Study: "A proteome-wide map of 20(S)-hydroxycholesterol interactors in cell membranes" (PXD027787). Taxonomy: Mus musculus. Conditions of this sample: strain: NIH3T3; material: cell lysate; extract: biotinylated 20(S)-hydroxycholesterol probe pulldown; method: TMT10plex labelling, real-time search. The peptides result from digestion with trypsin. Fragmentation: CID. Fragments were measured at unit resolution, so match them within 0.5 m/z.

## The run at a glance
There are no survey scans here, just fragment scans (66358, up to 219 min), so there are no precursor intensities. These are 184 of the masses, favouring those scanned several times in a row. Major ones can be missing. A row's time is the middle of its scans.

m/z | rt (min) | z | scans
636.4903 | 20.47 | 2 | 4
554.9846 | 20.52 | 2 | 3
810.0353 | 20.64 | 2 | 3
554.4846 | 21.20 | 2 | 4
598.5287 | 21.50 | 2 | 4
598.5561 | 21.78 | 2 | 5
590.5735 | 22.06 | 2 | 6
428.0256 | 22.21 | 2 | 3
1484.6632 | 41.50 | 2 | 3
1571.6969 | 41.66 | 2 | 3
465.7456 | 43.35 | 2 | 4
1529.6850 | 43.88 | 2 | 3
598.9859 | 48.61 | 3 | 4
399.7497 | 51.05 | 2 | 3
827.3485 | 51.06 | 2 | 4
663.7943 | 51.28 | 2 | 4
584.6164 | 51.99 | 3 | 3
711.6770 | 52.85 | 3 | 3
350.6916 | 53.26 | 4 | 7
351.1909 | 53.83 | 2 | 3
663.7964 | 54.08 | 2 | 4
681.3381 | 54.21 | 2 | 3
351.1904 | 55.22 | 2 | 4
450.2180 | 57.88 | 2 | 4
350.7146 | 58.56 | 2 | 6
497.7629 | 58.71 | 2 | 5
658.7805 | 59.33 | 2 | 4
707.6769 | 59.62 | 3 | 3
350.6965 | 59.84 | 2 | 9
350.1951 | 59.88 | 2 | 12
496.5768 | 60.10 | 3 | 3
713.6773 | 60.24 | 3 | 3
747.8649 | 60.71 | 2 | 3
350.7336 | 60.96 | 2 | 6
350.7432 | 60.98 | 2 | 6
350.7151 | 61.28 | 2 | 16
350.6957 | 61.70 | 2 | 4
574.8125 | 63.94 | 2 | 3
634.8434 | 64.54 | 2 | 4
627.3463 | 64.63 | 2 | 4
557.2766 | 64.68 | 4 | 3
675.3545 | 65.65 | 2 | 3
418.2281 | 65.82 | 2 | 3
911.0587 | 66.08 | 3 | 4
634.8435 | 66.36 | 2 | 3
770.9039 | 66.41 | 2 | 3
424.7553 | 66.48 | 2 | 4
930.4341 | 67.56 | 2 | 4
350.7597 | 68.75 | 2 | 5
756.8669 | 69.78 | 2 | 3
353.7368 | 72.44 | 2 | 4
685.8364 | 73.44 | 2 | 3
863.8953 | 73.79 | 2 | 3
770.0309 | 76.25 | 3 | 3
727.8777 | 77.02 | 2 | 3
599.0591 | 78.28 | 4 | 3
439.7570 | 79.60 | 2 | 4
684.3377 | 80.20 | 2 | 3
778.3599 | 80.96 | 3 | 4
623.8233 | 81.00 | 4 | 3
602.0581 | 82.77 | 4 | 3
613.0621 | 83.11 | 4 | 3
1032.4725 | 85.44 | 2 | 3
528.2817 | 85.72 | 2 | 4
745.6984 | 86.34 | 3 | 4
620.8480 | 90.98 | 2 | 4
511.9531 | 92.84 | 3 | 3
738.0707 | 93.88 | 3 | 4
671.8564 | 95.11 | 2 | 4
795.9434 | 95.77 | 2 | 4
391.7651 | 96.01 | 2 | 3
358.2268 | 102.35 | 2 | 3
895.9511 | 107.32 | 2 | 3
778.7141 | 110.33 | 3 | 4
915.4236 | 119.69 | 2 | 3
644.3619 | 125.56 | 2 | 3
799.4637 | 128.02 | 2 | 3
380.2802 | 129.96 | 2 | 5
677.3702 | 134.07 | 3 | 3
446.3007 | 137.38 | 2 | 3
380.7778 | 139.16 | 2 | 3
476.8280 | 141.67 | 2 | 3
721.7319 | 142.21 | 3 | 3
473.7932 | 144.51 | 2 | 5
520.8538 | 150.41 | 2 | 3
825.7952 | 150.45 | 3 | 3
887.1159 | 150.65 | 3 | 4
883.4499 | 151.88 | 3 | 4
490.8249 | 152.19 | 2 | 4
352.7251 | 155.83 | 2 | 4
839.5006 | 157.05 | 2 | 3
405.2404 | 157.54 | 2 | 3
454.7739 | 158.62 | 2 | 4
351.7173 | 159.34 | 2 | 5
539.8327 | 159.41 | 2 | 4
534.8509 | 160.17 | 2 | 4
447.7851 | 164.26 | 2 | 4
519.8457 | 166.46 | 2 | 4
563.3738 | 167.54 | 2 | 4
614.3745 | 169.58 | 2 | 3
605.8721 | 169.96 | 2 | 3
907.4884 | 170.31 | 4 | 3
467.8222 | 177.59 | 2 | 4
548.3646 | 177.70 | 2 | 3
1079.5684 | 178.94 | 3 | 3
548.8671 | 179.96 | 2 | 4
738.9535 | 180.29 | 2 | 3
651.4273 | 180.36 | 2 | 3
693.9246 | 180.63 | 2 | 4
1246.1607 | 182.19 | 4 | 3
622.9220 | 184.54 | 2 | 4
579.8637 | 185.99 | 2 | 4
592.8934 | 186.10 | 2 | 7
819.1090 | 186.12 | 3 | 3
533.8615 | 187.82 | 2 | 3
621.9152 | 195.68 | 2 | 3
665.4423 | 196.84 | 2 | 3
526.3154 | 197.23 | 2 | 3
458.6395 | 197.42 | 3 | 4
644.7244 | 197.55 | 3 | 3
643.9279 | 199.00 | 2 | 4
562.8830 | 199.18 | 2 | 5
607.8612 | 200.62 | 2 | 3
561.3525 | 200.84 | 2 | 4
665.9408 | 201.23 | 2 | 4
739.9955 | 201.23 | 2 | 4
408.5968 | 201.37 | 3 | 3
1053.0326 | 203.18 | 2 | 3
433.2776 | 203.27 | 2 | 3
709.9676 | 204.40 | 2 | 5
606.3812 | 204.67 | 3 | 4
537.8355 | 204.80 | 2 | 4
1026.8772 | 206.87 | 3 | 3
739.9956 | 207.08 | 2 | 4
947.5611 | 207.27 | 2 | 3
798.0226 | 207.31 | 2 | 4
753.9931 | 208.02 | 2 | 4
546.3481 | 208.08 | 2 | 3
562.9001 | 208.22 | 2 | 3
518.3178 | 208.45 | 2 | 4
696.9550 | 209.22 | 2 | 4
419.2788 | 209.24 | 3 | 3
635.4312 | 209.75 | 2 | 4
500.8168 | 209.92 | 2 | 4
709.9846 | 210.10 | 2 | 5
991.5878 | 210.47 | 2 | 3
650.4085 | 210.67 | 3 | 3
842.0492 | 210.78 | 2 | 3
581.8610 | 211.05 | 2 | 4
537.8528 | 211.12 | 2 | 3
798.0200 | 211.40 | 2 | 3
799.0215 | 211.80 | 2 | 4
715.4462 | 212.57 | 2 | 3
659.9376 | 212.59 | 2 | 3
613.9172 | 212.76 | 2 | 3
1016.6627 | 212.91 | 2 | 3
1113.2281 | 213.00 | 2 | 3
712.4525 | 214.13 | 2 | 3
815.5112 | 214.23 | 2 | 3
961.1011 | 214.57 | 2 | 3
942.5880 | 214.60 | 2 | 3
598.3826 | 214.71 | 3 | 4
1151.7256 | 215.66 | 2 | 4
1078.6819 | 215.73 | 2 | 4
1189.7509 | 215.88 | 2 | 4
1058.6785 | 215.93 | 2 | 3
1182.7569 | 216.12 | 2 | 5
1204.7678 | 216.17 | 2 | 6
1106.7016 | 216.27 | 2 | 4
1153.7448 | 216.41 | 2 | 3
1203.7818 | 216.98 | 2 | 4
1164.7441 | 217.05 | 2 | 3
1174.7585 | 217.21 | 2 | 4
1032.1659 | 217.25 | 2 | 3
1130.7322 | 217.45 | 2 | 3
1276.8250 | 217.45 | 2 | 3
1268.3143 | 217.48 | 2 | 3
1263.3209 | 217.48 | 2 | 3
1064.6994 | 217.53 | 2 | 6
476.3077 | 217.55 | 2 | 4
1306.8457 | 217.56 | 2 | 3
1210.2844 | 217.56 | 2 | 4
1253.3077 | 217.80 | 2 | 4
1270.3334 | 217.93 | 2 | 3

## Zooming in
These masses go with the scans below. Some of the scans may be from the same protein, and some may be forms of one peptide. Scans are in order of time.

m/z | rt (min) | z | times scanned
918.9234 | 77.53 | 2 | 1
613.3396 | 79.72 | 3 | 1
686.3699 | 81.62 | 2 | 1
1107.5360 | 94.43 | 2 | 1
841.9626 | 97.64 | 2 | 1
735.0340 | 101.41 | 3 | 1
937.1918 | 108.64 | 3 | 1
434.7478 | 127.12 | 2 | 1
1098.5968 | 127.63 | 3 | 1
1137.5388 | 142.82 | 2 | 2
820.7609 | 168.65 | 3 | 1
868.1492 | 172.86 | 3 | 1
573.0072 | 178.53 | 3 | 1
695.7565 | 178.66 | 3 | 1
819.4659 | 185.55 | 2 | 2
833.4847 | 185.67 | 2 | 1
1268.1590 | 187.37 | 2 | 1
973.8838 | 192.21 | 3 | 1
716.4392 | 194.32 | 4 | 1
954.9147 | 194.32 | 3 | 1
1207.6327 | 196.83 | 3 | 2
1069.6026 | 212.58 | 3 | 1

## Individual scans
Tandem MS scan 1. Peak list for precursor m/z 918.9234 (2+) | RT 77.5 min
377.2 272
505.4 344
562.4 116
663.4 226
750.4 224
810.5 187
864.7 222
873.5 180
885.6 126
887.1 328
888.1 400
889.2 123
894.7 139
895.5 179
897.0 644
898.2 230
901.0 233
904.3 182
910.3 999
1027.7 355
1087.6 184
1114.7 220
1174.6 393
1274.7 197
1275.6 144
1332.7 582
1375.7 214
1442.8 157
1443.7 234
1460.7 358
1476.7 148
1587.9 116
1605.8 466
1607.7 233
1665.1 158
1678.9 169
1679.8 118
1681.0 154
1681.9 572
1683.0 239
Match: [TMT6plex]-FQGTSYNSC[Carbamidomethyl]TTEGR [0.99]
Ion assignments: 377.2 is b1; 505.4 is b2; 562.4 is b3; 663.4 is b4; 750.4 is b5; 810.5 is y7; 885.6 is a6; 895.5 is b6-H2O; 910.3 is p-H2O 2+; 1027.7 is b7; 1087.6 is y9; 1114.7 is b8; 1174.6 is y10; 1274.7 is b9; 1275.6 is y11; 1332.7 is y12; 1375.7 is b10; 1443.7 is y13-NH3; 1460.7 is y13; 1476.7 is b11; 1587.9 is b12-H2O; 1605.8 is b12

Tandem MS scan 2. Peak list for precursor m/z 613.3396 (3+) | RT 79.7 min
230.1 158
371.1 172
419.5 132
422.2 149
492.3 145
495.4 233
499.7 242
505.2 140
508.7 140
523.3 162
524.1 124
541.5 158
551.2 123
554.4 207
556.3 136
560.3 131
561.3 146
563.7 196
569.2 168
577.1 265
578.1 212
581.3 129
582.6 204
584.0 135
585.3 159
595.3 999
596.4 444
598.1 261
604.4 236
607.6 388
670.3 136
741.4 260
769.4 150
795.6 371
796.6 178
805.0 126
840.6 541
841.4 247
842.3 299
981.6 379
Match: [TMT6plex]-AVVGNAVPC[Carbamidomethyl]GARPGGAR [0.98]
Ion assignments: 499.7 is y10 2+; 556.3 is b4; 595.3 is y6-H2O; 596.4 is y6-H2O M+1; 604.4 is b11-H2O 2+; 607.6 is p-H2O 3+; 670.3 is y14 2+ or b5; 741.4 is y8 or b6; 769.4 is y16 2+; 840.6 is b7; 841.4 is b7 M+1

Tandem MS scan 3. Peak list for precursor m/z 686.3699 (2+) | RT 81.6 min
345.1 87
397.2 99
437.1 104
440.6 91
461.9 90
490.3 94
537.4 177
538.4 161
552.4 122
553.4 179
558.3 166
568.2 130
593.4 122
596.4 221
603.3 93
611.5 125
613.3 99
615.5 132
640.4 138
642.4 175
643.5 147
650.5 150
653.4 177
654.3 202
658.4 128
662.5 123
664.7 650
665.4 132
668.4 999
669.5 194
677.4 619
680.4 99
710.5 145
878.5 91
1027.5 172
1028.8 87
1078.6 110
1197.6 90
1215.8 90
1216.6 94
Match: [TMT6plex]-DTTYSVTVTR [0.90]
Ion assignments: 345.1 is b1; 558.3 is y5-NH3; 662.5 is y6; 677.4 is p-H2O 2+; 710.5 is b4; 878.5 is b6-H2O; 1027.5 is y9; 1078.6 is b8-H2O; 1197.6 is b9

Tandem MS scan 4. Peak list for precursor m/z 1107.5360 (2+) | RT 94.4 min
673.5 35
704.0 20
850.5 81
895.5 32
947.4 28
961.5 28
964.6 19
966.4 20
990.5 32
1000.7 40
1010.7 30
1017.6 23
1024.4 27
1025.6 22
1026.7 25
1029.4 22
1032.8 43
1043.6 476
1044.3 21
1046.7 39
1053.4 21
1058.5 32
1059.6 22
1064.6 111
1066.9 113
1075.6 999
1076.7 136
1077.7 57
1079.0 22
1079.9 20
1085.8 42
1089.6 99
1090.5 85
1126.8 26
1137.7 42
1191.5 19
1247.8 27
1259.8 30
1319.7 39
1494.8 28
Match: [TMT6plex]-DVEM[Oxidation]GNSVIEENEM[Oxidation]K[TMT6plex] [0.90]
Ion assignments: 895.5 is y5; 961.5 is b7-NH3; 1137.7 is y7; 1319.7 is b10; 1494.8 is y11

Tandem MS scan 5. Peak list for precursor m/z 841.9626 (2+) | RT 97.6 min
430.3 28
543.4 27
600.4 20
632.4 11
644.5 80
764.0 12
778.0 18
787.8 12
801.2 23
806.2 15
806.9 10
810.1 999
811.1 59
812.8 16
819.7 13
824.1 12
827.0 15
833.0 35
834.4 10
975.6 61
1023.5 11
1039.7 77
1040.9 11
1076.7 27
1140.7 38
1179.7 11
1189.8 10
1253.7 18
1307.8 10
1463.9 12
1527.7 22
Match: [TMT6plex]-AEITPM[Oxidation]YGAQK[TMT6plex] [0.99]
Ion assignments: 430.3 is b2; 543.4 is b3; 632.4 is y4; 644.5 is b4; 833.0 is p-H2O 2+; 1039.7 is y7; 1040.9 is y7 M+1; 1140.7 is y8; 1179.7 is b9; 1307.8 is b10

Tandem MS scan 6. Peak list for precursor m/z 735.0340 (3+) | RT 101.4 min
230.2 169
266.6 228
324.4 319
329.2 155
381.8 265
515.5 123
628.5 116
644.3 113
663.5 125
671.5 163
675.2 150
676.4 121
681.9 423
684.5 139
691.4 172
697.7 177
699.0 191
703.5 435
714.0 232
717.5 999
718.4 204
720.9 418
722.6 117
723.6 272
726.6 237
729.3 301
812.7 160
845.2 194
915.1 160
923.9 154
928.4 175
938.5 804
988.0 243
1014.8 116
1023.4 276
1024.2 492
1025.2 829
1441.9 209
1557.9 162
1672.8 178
Match: [TMT6plex]-VWC[Carbamidomethyl]ATTTNYDDDRK[TMT6plex] [0.99]
Ion assignments: 266.6 is y2 2+; 324.4 is y3 2+; 329.2 is b1; 381.8 is y4 2+; 515.5 is b2 or y2-NH3; 628.5 is y8 2+; 675.2 is b3; 845.2 is y12 2+; 1023.4 is y6-NH3; 1441.9 is b10

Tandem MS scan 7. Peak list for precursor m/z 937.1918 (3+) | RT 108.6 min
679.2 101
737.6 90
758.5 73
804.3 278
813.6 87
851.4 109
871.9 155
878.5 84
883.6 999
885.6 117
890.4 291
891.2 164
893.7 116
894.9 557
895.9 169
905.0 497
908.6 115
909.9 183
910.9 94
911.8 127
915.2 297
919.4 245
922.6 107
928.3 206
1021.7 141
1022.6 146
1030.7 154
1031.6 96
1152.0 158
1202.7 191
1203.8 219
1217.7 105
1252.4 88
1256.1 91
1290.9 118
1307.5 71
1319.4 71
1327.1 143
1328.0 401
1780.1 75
Match: [TMT6plex]-K[TMT6plex]GAAEDGDK[TMT6plex]LDIGNTEMK[TMT6plex] selected as M+1 [0.90]
Ion assignments: 737.6 is y4; 758.5 is a4; 804.3 is y10 2+; 851.4 is y5; 885.6 is b11-H2O 2+; 890.4 is y12 2+; 894.9 is b11 2+; 908.6 is y6; 1021.7 is y7; 1030.7 is b6; 1031.6 is b6 M+1; 1152.0 is b16 2+; 1202.7 is b8

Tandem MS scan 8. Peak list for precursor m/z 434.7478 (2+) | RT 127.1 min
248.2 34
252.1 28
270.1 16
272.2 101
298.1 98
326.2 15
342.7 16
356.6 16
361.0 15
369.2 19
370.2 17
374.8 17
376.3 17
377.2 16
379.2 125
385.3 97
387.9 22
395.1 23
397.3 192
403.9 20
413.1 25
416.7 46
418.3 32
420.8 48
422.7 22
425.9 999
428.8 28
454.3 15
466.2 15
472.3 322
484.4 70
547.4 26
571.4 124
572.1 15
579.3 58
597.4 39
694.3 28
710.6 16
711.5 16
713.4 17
Match: [Acetyl]-EAAAVLPR [0.95]
Ion assignments: 272.2 is y2; 385.3 is y3; 425.9 is p-H2O 2+; 579.3 is b6-H2O; 597.4 is b6; 694.3 is b7

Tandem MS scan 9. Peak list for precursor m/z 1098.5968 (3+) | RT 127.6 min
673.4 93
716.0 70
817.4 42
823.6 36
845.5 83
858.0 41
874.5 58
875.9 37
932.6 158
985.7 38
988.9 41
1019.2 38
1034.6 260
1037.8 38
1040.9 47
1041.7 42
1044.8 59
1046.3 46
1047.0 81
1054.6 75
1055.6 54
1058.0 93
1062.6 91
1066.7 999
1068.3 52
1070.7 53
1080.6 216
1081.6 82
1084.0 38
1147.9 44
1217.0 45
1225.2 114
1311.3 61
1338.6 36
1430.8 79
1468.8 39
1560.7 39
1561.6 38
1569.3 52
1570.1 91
Match: [TMT6plex]-GAAEDGDK[TMT6plex]LDIGNTEMK[TMT6plex]LEENK[TMT6plex] [0.90]
Ion assignments: 673.4 is b5; 716.0 is b10 2+; 845.5 is b7; 858.0 is b13 2+; 875.9 is y11 2+; 932.6 is y12 2+; 1047.0 is y14 2+; 1225.2 is y15 2+; 1311.3 is y17 2+; 1338.6 is b19 2+; 1430.8 is b10; 1468.8 is y20 2+

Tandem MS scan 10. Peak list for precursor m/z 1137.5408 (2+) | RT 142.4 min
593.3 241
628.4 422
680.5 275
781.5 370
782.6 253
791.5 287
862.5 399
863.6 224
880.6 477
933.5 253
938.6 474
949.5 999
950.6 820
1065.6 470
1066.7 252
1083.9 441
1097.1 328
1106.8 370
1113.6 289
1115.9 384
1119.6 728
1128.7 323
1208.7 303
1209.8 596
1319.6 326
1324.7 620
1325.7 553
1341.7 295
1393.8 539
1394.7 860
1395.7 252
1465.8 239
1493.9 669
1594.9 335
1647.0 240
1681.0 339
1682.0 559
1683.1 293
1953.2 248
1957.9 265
Match: [TMT6plex]-SFESTVGQ[Deamidated]GSDTYSYIFR [0.55]; or other [0.45]
Ion assignments: 593.3 is b3; 680.5 is b4; 781.5 is b5; 862.5 is b6-H2O; 863.6 is b6-H2O M+1; 880.6 is b6; 949.5 is y7; 1066.7 is b8; 1128.7 is p-H2O 2+; 1208.7 is y10; 1394.7 is y12; 1395.7 is y12 M+1; 1493.9 is y13; 1594.9 is y14; 1682.0 is y15; 1683.1 is y15 M+1; 1953.2 is b16; 1957.9 is y17

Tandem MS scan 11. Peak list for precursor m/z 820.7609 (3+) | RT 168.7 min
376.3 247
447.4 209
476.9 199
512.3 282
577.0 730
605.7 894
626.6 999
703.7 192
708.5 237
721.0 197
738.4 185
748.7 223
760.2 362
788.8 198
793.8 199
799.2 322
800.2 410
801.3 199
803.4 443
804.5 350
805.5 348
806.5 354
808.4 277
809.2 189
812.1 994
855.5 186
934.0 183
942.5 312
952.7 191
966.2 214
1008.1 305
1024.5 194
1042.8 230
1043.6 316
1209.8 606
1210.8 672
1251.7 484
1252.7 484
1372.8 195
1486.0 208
Match: [TMT6plex]-SM[Oxidation]M[Oxidation]NGGLAEVPGLSFNFAK[TMT6plex] [0.90]
Ion assignments: 376.3 is y1; 447.4 is y2; 476.9 is b7 2+; 512.3 is b8 2+; 577.0 is b9 2+; 605.7 is y9 2+; 626.6 is b10 2+; 703.7 is b12 2+; 708.5 is y4; 760.2 is b13 2+; 803.4 is b14 2+; 855.5 is y5; 934.0 is b16 2+; 942.5 is y6; 1042.8 is b18 2+; 1209.8 is y9; 1251.7 is b10

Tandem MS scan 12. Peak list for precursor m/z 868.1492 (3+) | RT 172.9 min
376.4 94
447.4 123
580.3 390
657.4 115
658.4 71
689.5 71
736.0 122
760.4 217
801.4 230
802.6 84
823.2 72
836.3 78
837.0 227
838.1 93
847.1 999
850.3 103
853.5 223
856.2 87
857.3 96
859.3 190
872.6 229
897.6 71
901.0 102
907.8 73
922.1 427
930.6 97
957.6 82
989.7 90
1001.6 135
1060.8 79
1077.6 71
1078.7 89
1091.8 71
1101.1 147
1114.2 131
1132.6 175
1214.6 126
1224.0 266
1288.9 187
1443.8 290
Match: [TMT6plex]-GDTSVLK[TMT6plex]PTLMAAVPEIMDR [0.99]
Ion assignments: 580.3 is b7 2+; 689.5 is b5; 736.0 is b10 2+; 760.4 is y6; 801.4 is b11 2+; 837.0 is b12 2+; 872.6 is b13 2+; 901.0 is y14 2+; 922.1 is b14 2+; 930.6 is y8; 957.6 is y15 2+; 1001.6 is y9; 1091.8 is b17 2+; 1101.1 is y18 2+; 1132.6 is y10; 1214.6 is b19 2+; 1443.8 is y13

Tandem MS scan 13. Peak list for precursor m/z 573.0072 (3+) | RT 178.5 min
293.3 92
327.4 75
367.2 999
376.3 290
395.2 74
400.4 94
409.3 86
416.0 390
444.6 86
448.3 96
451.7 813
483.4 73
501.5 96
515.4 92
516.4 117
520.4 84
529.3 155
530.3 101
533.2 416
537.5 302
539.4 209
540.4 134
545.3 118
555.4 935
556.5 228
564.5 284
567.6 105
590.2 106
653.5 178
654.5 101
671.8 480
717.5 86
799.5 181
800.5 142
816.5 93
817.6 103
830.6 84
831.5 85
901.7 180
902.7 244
Match: [TMT6plex]-NLFILAYNYK[TMT6plex] [0.90]
Ion assignments: 327.4 is y3 2+; 376.3 is y1; 416.0 is b5 2+; 444.6 is y5 2+; 451.7 is b6 2+; 533.2 is b7 2+; 539.4 is y2; 590.2 is b8 2+; 653.5 is y3; 671.8 is b9 2+; 717.5 is b4; 799.5 is y4-NH3; 816.5 is y4; 830.6 is b5; 901.7 is b6

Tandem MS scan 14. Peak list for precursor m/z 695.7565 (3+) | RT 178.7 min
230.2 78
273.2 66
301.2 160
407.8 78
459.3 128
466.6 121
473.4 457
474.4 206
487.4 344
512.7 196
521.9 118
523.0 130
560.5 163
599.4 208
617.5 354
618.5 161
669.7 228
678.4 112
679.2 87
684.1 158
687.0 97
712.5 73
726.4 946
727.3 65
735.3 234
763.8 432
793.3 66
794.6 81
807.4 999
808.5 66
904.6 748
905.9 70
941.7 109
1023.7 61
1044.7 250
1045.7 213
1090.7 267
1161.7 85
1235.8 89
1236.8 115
Match: [TMT6plex]-SIDSSIVLPLTLGSPK[TMT6plex] [0.90]
Ion assignments: 273.2 is b3 2+; 466.6 is b7 2+; 473.4 is y2; 512.7 is y8-H2O 2+; 523.0 is b8 2+; 560.5 is y3; 599.4 is y4-H2O; 617.5 is y4; 618.5 is y4 M+1; 669.7 is b11-H2O 2+; 678.4 is b11 2+; 684.1 is y11 2+; 712.5 is y5-H2O; 726.4 is b12-H2O 2+; 735.3 is b12 2+; 763.8 is b13 2+; 807.4 is b14 2+; 1023.7 is y8-H2O; 1044.7 is b8; 1236.8 is b10-H2O or y10-NH3

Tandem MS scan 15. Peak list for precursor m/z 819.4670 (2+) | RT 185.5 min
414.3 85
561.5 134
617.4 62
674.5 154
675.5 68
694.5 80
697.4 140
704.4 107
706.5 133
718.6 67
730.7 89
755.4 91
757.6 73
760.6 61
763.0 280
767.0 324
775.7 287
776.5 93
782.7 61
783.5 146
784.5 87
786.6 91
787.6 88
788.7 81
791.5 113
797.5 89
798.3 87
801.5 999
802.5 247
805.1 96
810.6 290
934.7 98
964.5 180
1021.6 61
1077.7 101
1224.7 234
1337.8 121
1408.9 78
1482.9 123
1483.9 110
Match: [TMT6plex]-AIFIFLSNAGAER [0.99]
Ion assignments: 414.3 is b2 or y4-H2O; 561.5 is b3; 617.4 is y6; 674.5 is b4; 675.5 is b4 M+1; 704.4 is y7; 810.6 is p-H2O 2+; 934.7 is b6; 964.5 is y9; 1021.6 is b7; 1077.7 is y10; 1224.7 is y11; 1337.8 is y12

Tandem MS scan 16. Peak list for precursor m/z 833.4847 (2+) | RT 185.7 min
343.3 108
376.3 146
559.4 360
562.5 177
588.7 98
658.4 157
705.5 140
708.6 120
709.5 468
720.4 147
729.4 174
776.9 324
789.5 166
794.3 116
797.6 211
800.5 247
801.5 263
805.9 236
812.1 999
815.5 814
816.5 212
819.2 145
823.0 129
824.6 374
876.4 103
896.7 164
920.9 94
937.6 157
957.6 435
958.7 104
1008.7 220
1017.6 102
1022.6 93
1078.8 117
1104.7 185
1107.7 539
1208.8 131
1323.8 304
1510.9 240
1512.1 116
Match: [TMT6plex]-ITDVALDFWK[TMT6plex] [0.99]
Ion assignments: 343.3 is b1; 376.3 is y1; 559.4 is b3; 562.5 is y2; 658.4 is b4; 709.5 is y3; 729.4 is b5; 937.6 is y5; 957.6 is b7; 958.7 is b7 M+1; 1008.7 is y6; 1104.7 is b8; 1107.7 is y7; 1323.8 is y9

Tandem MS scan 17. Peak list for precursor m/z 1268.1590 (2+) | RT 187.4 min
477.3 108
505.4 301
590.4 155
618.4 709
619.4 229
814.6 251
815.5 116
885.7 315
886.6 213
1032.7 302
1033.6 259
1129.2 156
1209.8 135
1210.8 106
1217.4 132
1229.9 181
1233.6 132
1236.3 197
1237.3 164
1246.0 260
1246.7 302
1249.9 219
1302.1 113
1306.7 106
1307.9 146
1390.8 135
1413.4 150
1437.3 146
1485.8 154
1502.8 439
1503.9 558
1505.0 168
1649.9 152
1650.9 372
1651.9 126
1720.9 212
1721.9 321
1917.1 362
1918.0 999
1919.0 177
Match: [TMT6plex]-QFLPVAFPVGNAFSYYQSNR selected as M+1 [0.90]
Ion assignments: 477.3 is a2; 505.4 is b2; 590.4 is a3; 618.4 is b3; 619.4 is b3 M+1; 814.6 is b5; 815.5 is b5 M+1; 885.7 is b6; 886.6 is b6 M+1; 1032.7 is b7; 1306.7 is y11; 1485.8 is y13-NH3; 1502.8 is y13; 1649.9 is y14; 1720.9 is y15; 1917.1 is y17

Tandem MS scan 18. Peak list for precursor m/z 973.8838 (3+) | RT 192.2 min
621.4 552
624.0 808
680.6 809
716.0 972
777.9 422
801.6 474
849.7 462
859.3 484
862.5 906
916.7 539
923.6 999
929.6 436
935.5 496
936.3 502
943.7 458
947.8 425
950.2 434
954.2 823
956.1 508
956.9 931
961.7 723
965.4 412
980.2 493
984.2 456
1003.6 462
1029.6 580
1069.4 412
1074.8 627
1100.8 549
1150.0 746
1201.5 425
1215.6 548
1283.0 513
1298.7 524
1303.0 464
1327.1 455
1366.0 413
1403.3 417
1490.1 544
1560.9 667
Match: [TMT6plex]-LRPGLAAGPALIANGDELVAAVWPYR [0.90]
Ion assignments: 621.4 is y4; 680.6 is b12 2+; 716.0 is b13 2+; 801.6 is b15 2+; 859.3 is b16 2+; 862.5 is y7; 923.6 is b17 2+; 929.6 is y17 2+; 943.7 is y8-H2O; 961.7 is y8; 980.2 is b18 2+; 1029.6 is b19 2+; 1074.8 is y9; 1100.8 is b21 2+; 1560.9 is y14

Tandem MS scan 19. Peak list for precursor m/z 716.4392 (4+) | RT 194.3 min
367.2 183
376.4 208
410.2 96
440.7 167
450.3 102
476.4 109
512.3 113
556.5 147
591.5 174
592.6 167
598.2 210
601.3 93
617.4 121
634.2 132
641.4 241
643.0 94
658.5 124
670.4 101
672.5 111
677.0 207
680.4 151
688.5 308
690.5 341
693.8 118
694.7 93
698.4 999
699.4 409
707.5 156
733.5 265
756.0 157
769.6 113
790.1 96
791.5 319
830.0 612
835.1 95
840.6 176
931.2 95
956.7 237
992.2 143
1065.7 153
Match: [TMT6plex]-LVTLISQQATLLASNEAFK[TMT6plex]K[TMT6plex] [0.99]
Ion assignments: 376.4 is y1; 476.4 is y4 2+; 641.4 is y7 2+; 643.0 is b10 2+; 677.0 is y8 2+; 690.5 is b11-H2O 2+; 733.5 is y2; 756.0 is b12 2+; 769.6 is b5; 790.1 is y10 2+; 791.5 is b13 2+; 840.6 is y11 2+; 956.7 is b16 2+ or a7; 992.2 is b17 2+; 1065.7 is b18 2+

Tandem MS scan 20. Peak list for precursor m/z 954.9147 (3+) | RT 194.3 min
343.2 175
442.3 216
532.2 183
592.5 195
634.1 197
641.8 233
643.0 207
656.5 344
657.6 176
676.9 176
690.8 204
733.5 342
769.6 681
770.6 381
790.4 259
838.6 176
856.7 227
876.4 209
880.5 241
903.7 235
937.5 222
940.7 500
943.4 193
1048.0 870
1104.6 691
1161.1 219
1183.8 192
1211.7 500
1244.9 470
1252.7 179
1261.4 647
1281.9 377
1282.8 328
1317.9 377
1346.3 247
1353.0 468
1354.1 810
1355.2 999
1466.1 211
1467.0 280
The same neutral mass as scan 19, at another charge and at about the same time. Recurring here: scan 19's b5, y2, y7 2+ and y10 2+.
Match: [TMT6plex]-LVTLISQQATLLASNEAFK[TMT6plex]K[TMT6plex] [0.99]
Ion assignments: 343.2 is b1; 442.3 is b2; 592.5 is b9 2+; 634.1 is b10-H2O 2+; 641.8 is y7 2+; 656.5 is b4; 657.6 is b4 M+1; 690.8 is b11-H2O 2+; 733.5 is y2; 769.6 is b5; 770.6 is b5 M+1; 790.4 is y10 2+; 838.6 is b6-H2O; 856.7 is b6; 876.4 is y12 2+; 880.5 is y3; 1048.0 is y15 2+; 1104.6 is y16 2+; 1161.1 is y17 2+; 1183.8 is b9; 1211.7 is y18 2+; 1281.9 is y7; 1282.8 is y7 M+1; 1353.0 is y8; 1466.1 is y9

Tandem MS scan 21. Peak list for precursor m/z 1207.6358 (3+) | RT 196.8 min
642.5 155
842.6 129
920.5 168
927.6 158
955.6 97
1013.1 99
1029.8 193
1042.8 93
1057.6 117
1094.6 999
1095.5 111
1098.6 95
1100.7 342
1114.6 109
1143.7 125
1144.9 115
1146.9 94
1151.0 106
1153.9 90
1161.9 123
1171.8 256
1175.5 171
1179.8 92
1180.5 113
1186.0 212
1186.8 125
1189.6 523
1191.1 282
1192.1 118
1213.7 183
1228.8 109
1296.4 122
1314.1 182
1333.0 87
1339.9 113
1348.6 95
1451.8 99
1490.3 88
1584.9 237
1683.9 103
Match: [TMT6plex]-LIADSWNAIPDNLDAVVDLQGGGHSYFFK[TMT6plex] [0.90]
Ion assignments: 642.5 is b4; 842.6 is y13 2+; 920.5 is y5; 927.6 is y15 2+; 1029.8 is b7; 1057.6 is y6; 1098.6 is y18 2+; 1100.7 is b8; 1114.6 is y7; 1171.8 is y8; 1213.7 is b9; 1228.8 is y9; 1451.8 is y11-H2O; 1490.3 is y25 2+; 1584.9 is y12; 1683.9 is y13

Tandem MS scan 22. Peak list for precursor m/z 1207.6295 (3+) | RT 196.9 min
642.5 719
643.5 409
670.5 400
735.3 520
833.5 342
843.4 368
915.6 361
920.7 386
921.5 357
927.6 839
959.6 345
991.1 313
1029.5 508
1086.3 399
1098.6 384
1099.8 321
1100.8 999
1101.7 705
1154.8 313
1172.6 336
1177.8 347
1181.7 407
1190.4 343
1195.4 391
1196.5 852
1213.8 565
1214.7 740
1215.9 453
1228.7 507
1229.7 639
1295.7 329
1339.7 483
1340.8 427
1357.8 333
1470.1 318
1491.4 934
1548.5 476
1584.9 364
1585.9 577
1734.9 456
Same precursor as scan 21 and at about the same time. Shared peaks include that scan's b4, b7, b8, b9, y9, y12, y15 2+ and y18 2+.
Match: [TMT6plex]-LIADSWNAIPDNLDAVVDLQGGGHSYFFK[TMT6plex] [0.90]
Ion assignments: 642.5 is b4; 670.5 is y3; 833.5 is y4; 915.6 is b6; 927.6 is y15 2+; 1029.5 is b7; 1098.6 is y18 2+; 1100.8 is b8; 1101.7 is b8 M+1; 1213.8 is b9; 1228.7 is y9; 1584.9 is y12

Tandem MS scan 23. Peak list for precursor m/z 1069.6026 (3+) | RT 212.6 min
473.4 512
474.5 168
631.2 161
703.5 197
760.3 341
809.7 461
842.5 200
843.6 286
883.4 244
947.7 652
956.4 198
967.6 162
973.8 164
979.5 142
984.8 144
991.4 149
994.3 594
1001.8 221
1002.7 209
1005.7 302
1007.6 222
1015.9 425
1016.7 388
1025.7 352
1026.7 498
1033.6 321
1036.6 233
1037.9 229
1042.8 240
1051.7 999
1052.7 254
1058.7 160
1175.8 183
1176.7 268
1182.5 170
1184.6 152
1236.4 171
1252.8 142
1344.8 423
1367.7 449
Match: [TMT6plex]-AFAPILPHLAEEVFQHIPYVTEPK[TMT6plex] selected as M+2 [0.75]; or other [0.25]
Ion assignments: 473.4 is y2; 474.5 is y2 M+1; 631.2 is b10 2+; 703.5 is y4; 760.3 is b12 2+; 809.7 is b13 2+; 842.5 is b6; 883.4 is b14 2+; 1015.9 is b16 2+; 1058.7 is b8-H2O; 1175.8 is y8; 1182.5 is y18 2+

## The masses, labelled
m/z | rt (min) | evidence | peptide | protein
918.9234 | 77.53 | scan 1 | [TMT6plex]-FQGTSYNSC[Carbamidomethyl]TTEGR | Mmp2
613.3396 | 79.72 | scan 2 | [TMT6plex]-AVVGNAVPC[Carbamidomethyl]GARPGGAR | Atp13a1
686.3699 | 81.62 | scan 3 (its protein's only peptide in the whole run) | [TMT6plex]-DTTYSVTVTR | Nemp1 (rests on one peptide)
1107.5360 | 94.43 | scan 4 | [TMT6plex]-DVEM[Oxidation]GNSVIEENEM[Oxidation]K[TMT6plex] | Slc1a3
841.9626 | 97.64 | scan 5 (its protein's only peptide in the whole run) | [TMT6plex]-AEITPM[Oxidation]YGAQK[TMT6plex] | Ghitm (rests on one peptide)
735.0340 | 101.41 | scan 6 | [TMT6plex]-VWC[Carbamidomethyl]ATTTNYDDDRK[TMT6plex] | Mmp2
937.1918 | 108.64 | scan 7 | [TMT6plex]-K[TMT6plex]GAAEDGDK[TMT6plex]LDIGNTEMK[TMT6plex] selected as M+1 | Bcap31
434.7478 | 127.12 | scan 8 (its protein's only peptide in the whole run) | [Acetyl]-EAAAVLPR | Olfml2a (rests on one peptide)
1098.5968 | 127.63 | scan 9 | [TMT6plex]-GAAEDGDK[TMT6plex]LDIGNTEMK[TMT6plex]LEENK[TMT6plex] | Bcap31
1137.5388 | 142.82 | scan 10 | [TMT6plex]-SFESTVGQ[Deamidated]GSDTYSYIFR (uncertain) | M6pr, if the peptide is right
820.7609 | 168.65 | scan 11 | [TMT6plex]-SM[Oxidation]M[Oxidation]NGGLAEVPGLSFNFAK[TMT6plex] | Hsd17b4
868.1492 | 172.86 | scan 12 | [TMT6plex]-GDTSVLK[TMT6plex]PTLMAAVPEIMDR | Acsl3
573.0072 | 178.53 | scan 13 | [TMT6plex]-NLFILAYNYK[TMT6plex] | Acsl3
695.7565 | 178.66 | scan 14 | [TMT6plex]-SIDSSIVLPLTLGSPK[TMT6plex] | Atp13a1
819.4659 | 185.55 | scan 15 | [TMT6plex]-AIFIFLSNAGAER | Tor1a
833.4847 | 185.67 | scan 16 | [TMT6plex]-ITDVALDFWK[TMT6plex] | Tor1a
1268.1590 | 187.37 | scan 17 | [TMT6plex]-QFLPVAFPVGNAFSYYQSNR selected as M+1 | Atp13a1
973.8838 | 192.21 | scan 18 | [TMT6plex]-LRPGLAAGPALIANGDELVAAVWPYR | Atp13a1
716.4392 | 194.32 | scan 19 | [TMT6plex]-LVTLISQQATLLASNEAFK[TMT6plex]K[TMT6plex] | Bcap31
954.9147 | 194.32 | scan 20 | [TMT6plex]-LVTLISQQATLLASNEAFK[TMT6plex]K[TMT6plex] | Bcap31
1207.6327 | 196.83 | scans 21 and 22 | [TMT6plex]-LIADSWNAIPDNLDAVVDLQGGGHSYFFK[TMT6plex] | Mmp2
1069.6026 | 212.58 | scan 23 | [TMT6plex]-AFAPILPHLAEEVFQHIPYVTEPK[TMT6plex] selected as M+2 (uncertain) | Iars2, if the peptide is right

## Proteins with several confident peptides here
- Scans 1, 6, 21 and 22: 3 peptides of 72 kDa type IV collagenase (Mmp2, P33434). These scans cover residues 297-310, 373-386 and 607-635 of its 662 residues.
- Scans 2, 14, 17 and 18: 4 peptides of Endoplasmic reticulum transmembrane helix translocase (Atp13a1, Q9EPE9). These scans cover residues 2-18, 29-54, 185-204 and 783-798 of its 1200 residues.
- Scans 7, 9, 19 and 20: 3 peptides of B-cell receptor-associated protein 31 (Bcap31, Q61335). These scans cover residues 119-138 and 159-181 of its 245 residues.
- Scans 12 and 13: 2 peptides of Fatty acid CoA ligase Acsl3 (Acsl3, Q9CZW4). These scans cover residues 370-389 and 407-416 of its 720 residues.
- Scans 15 and 16: 2 peptides of Torsin-1A (Tor1a, Q9ER39). These scans cover residues 202-224 of its 333 residues.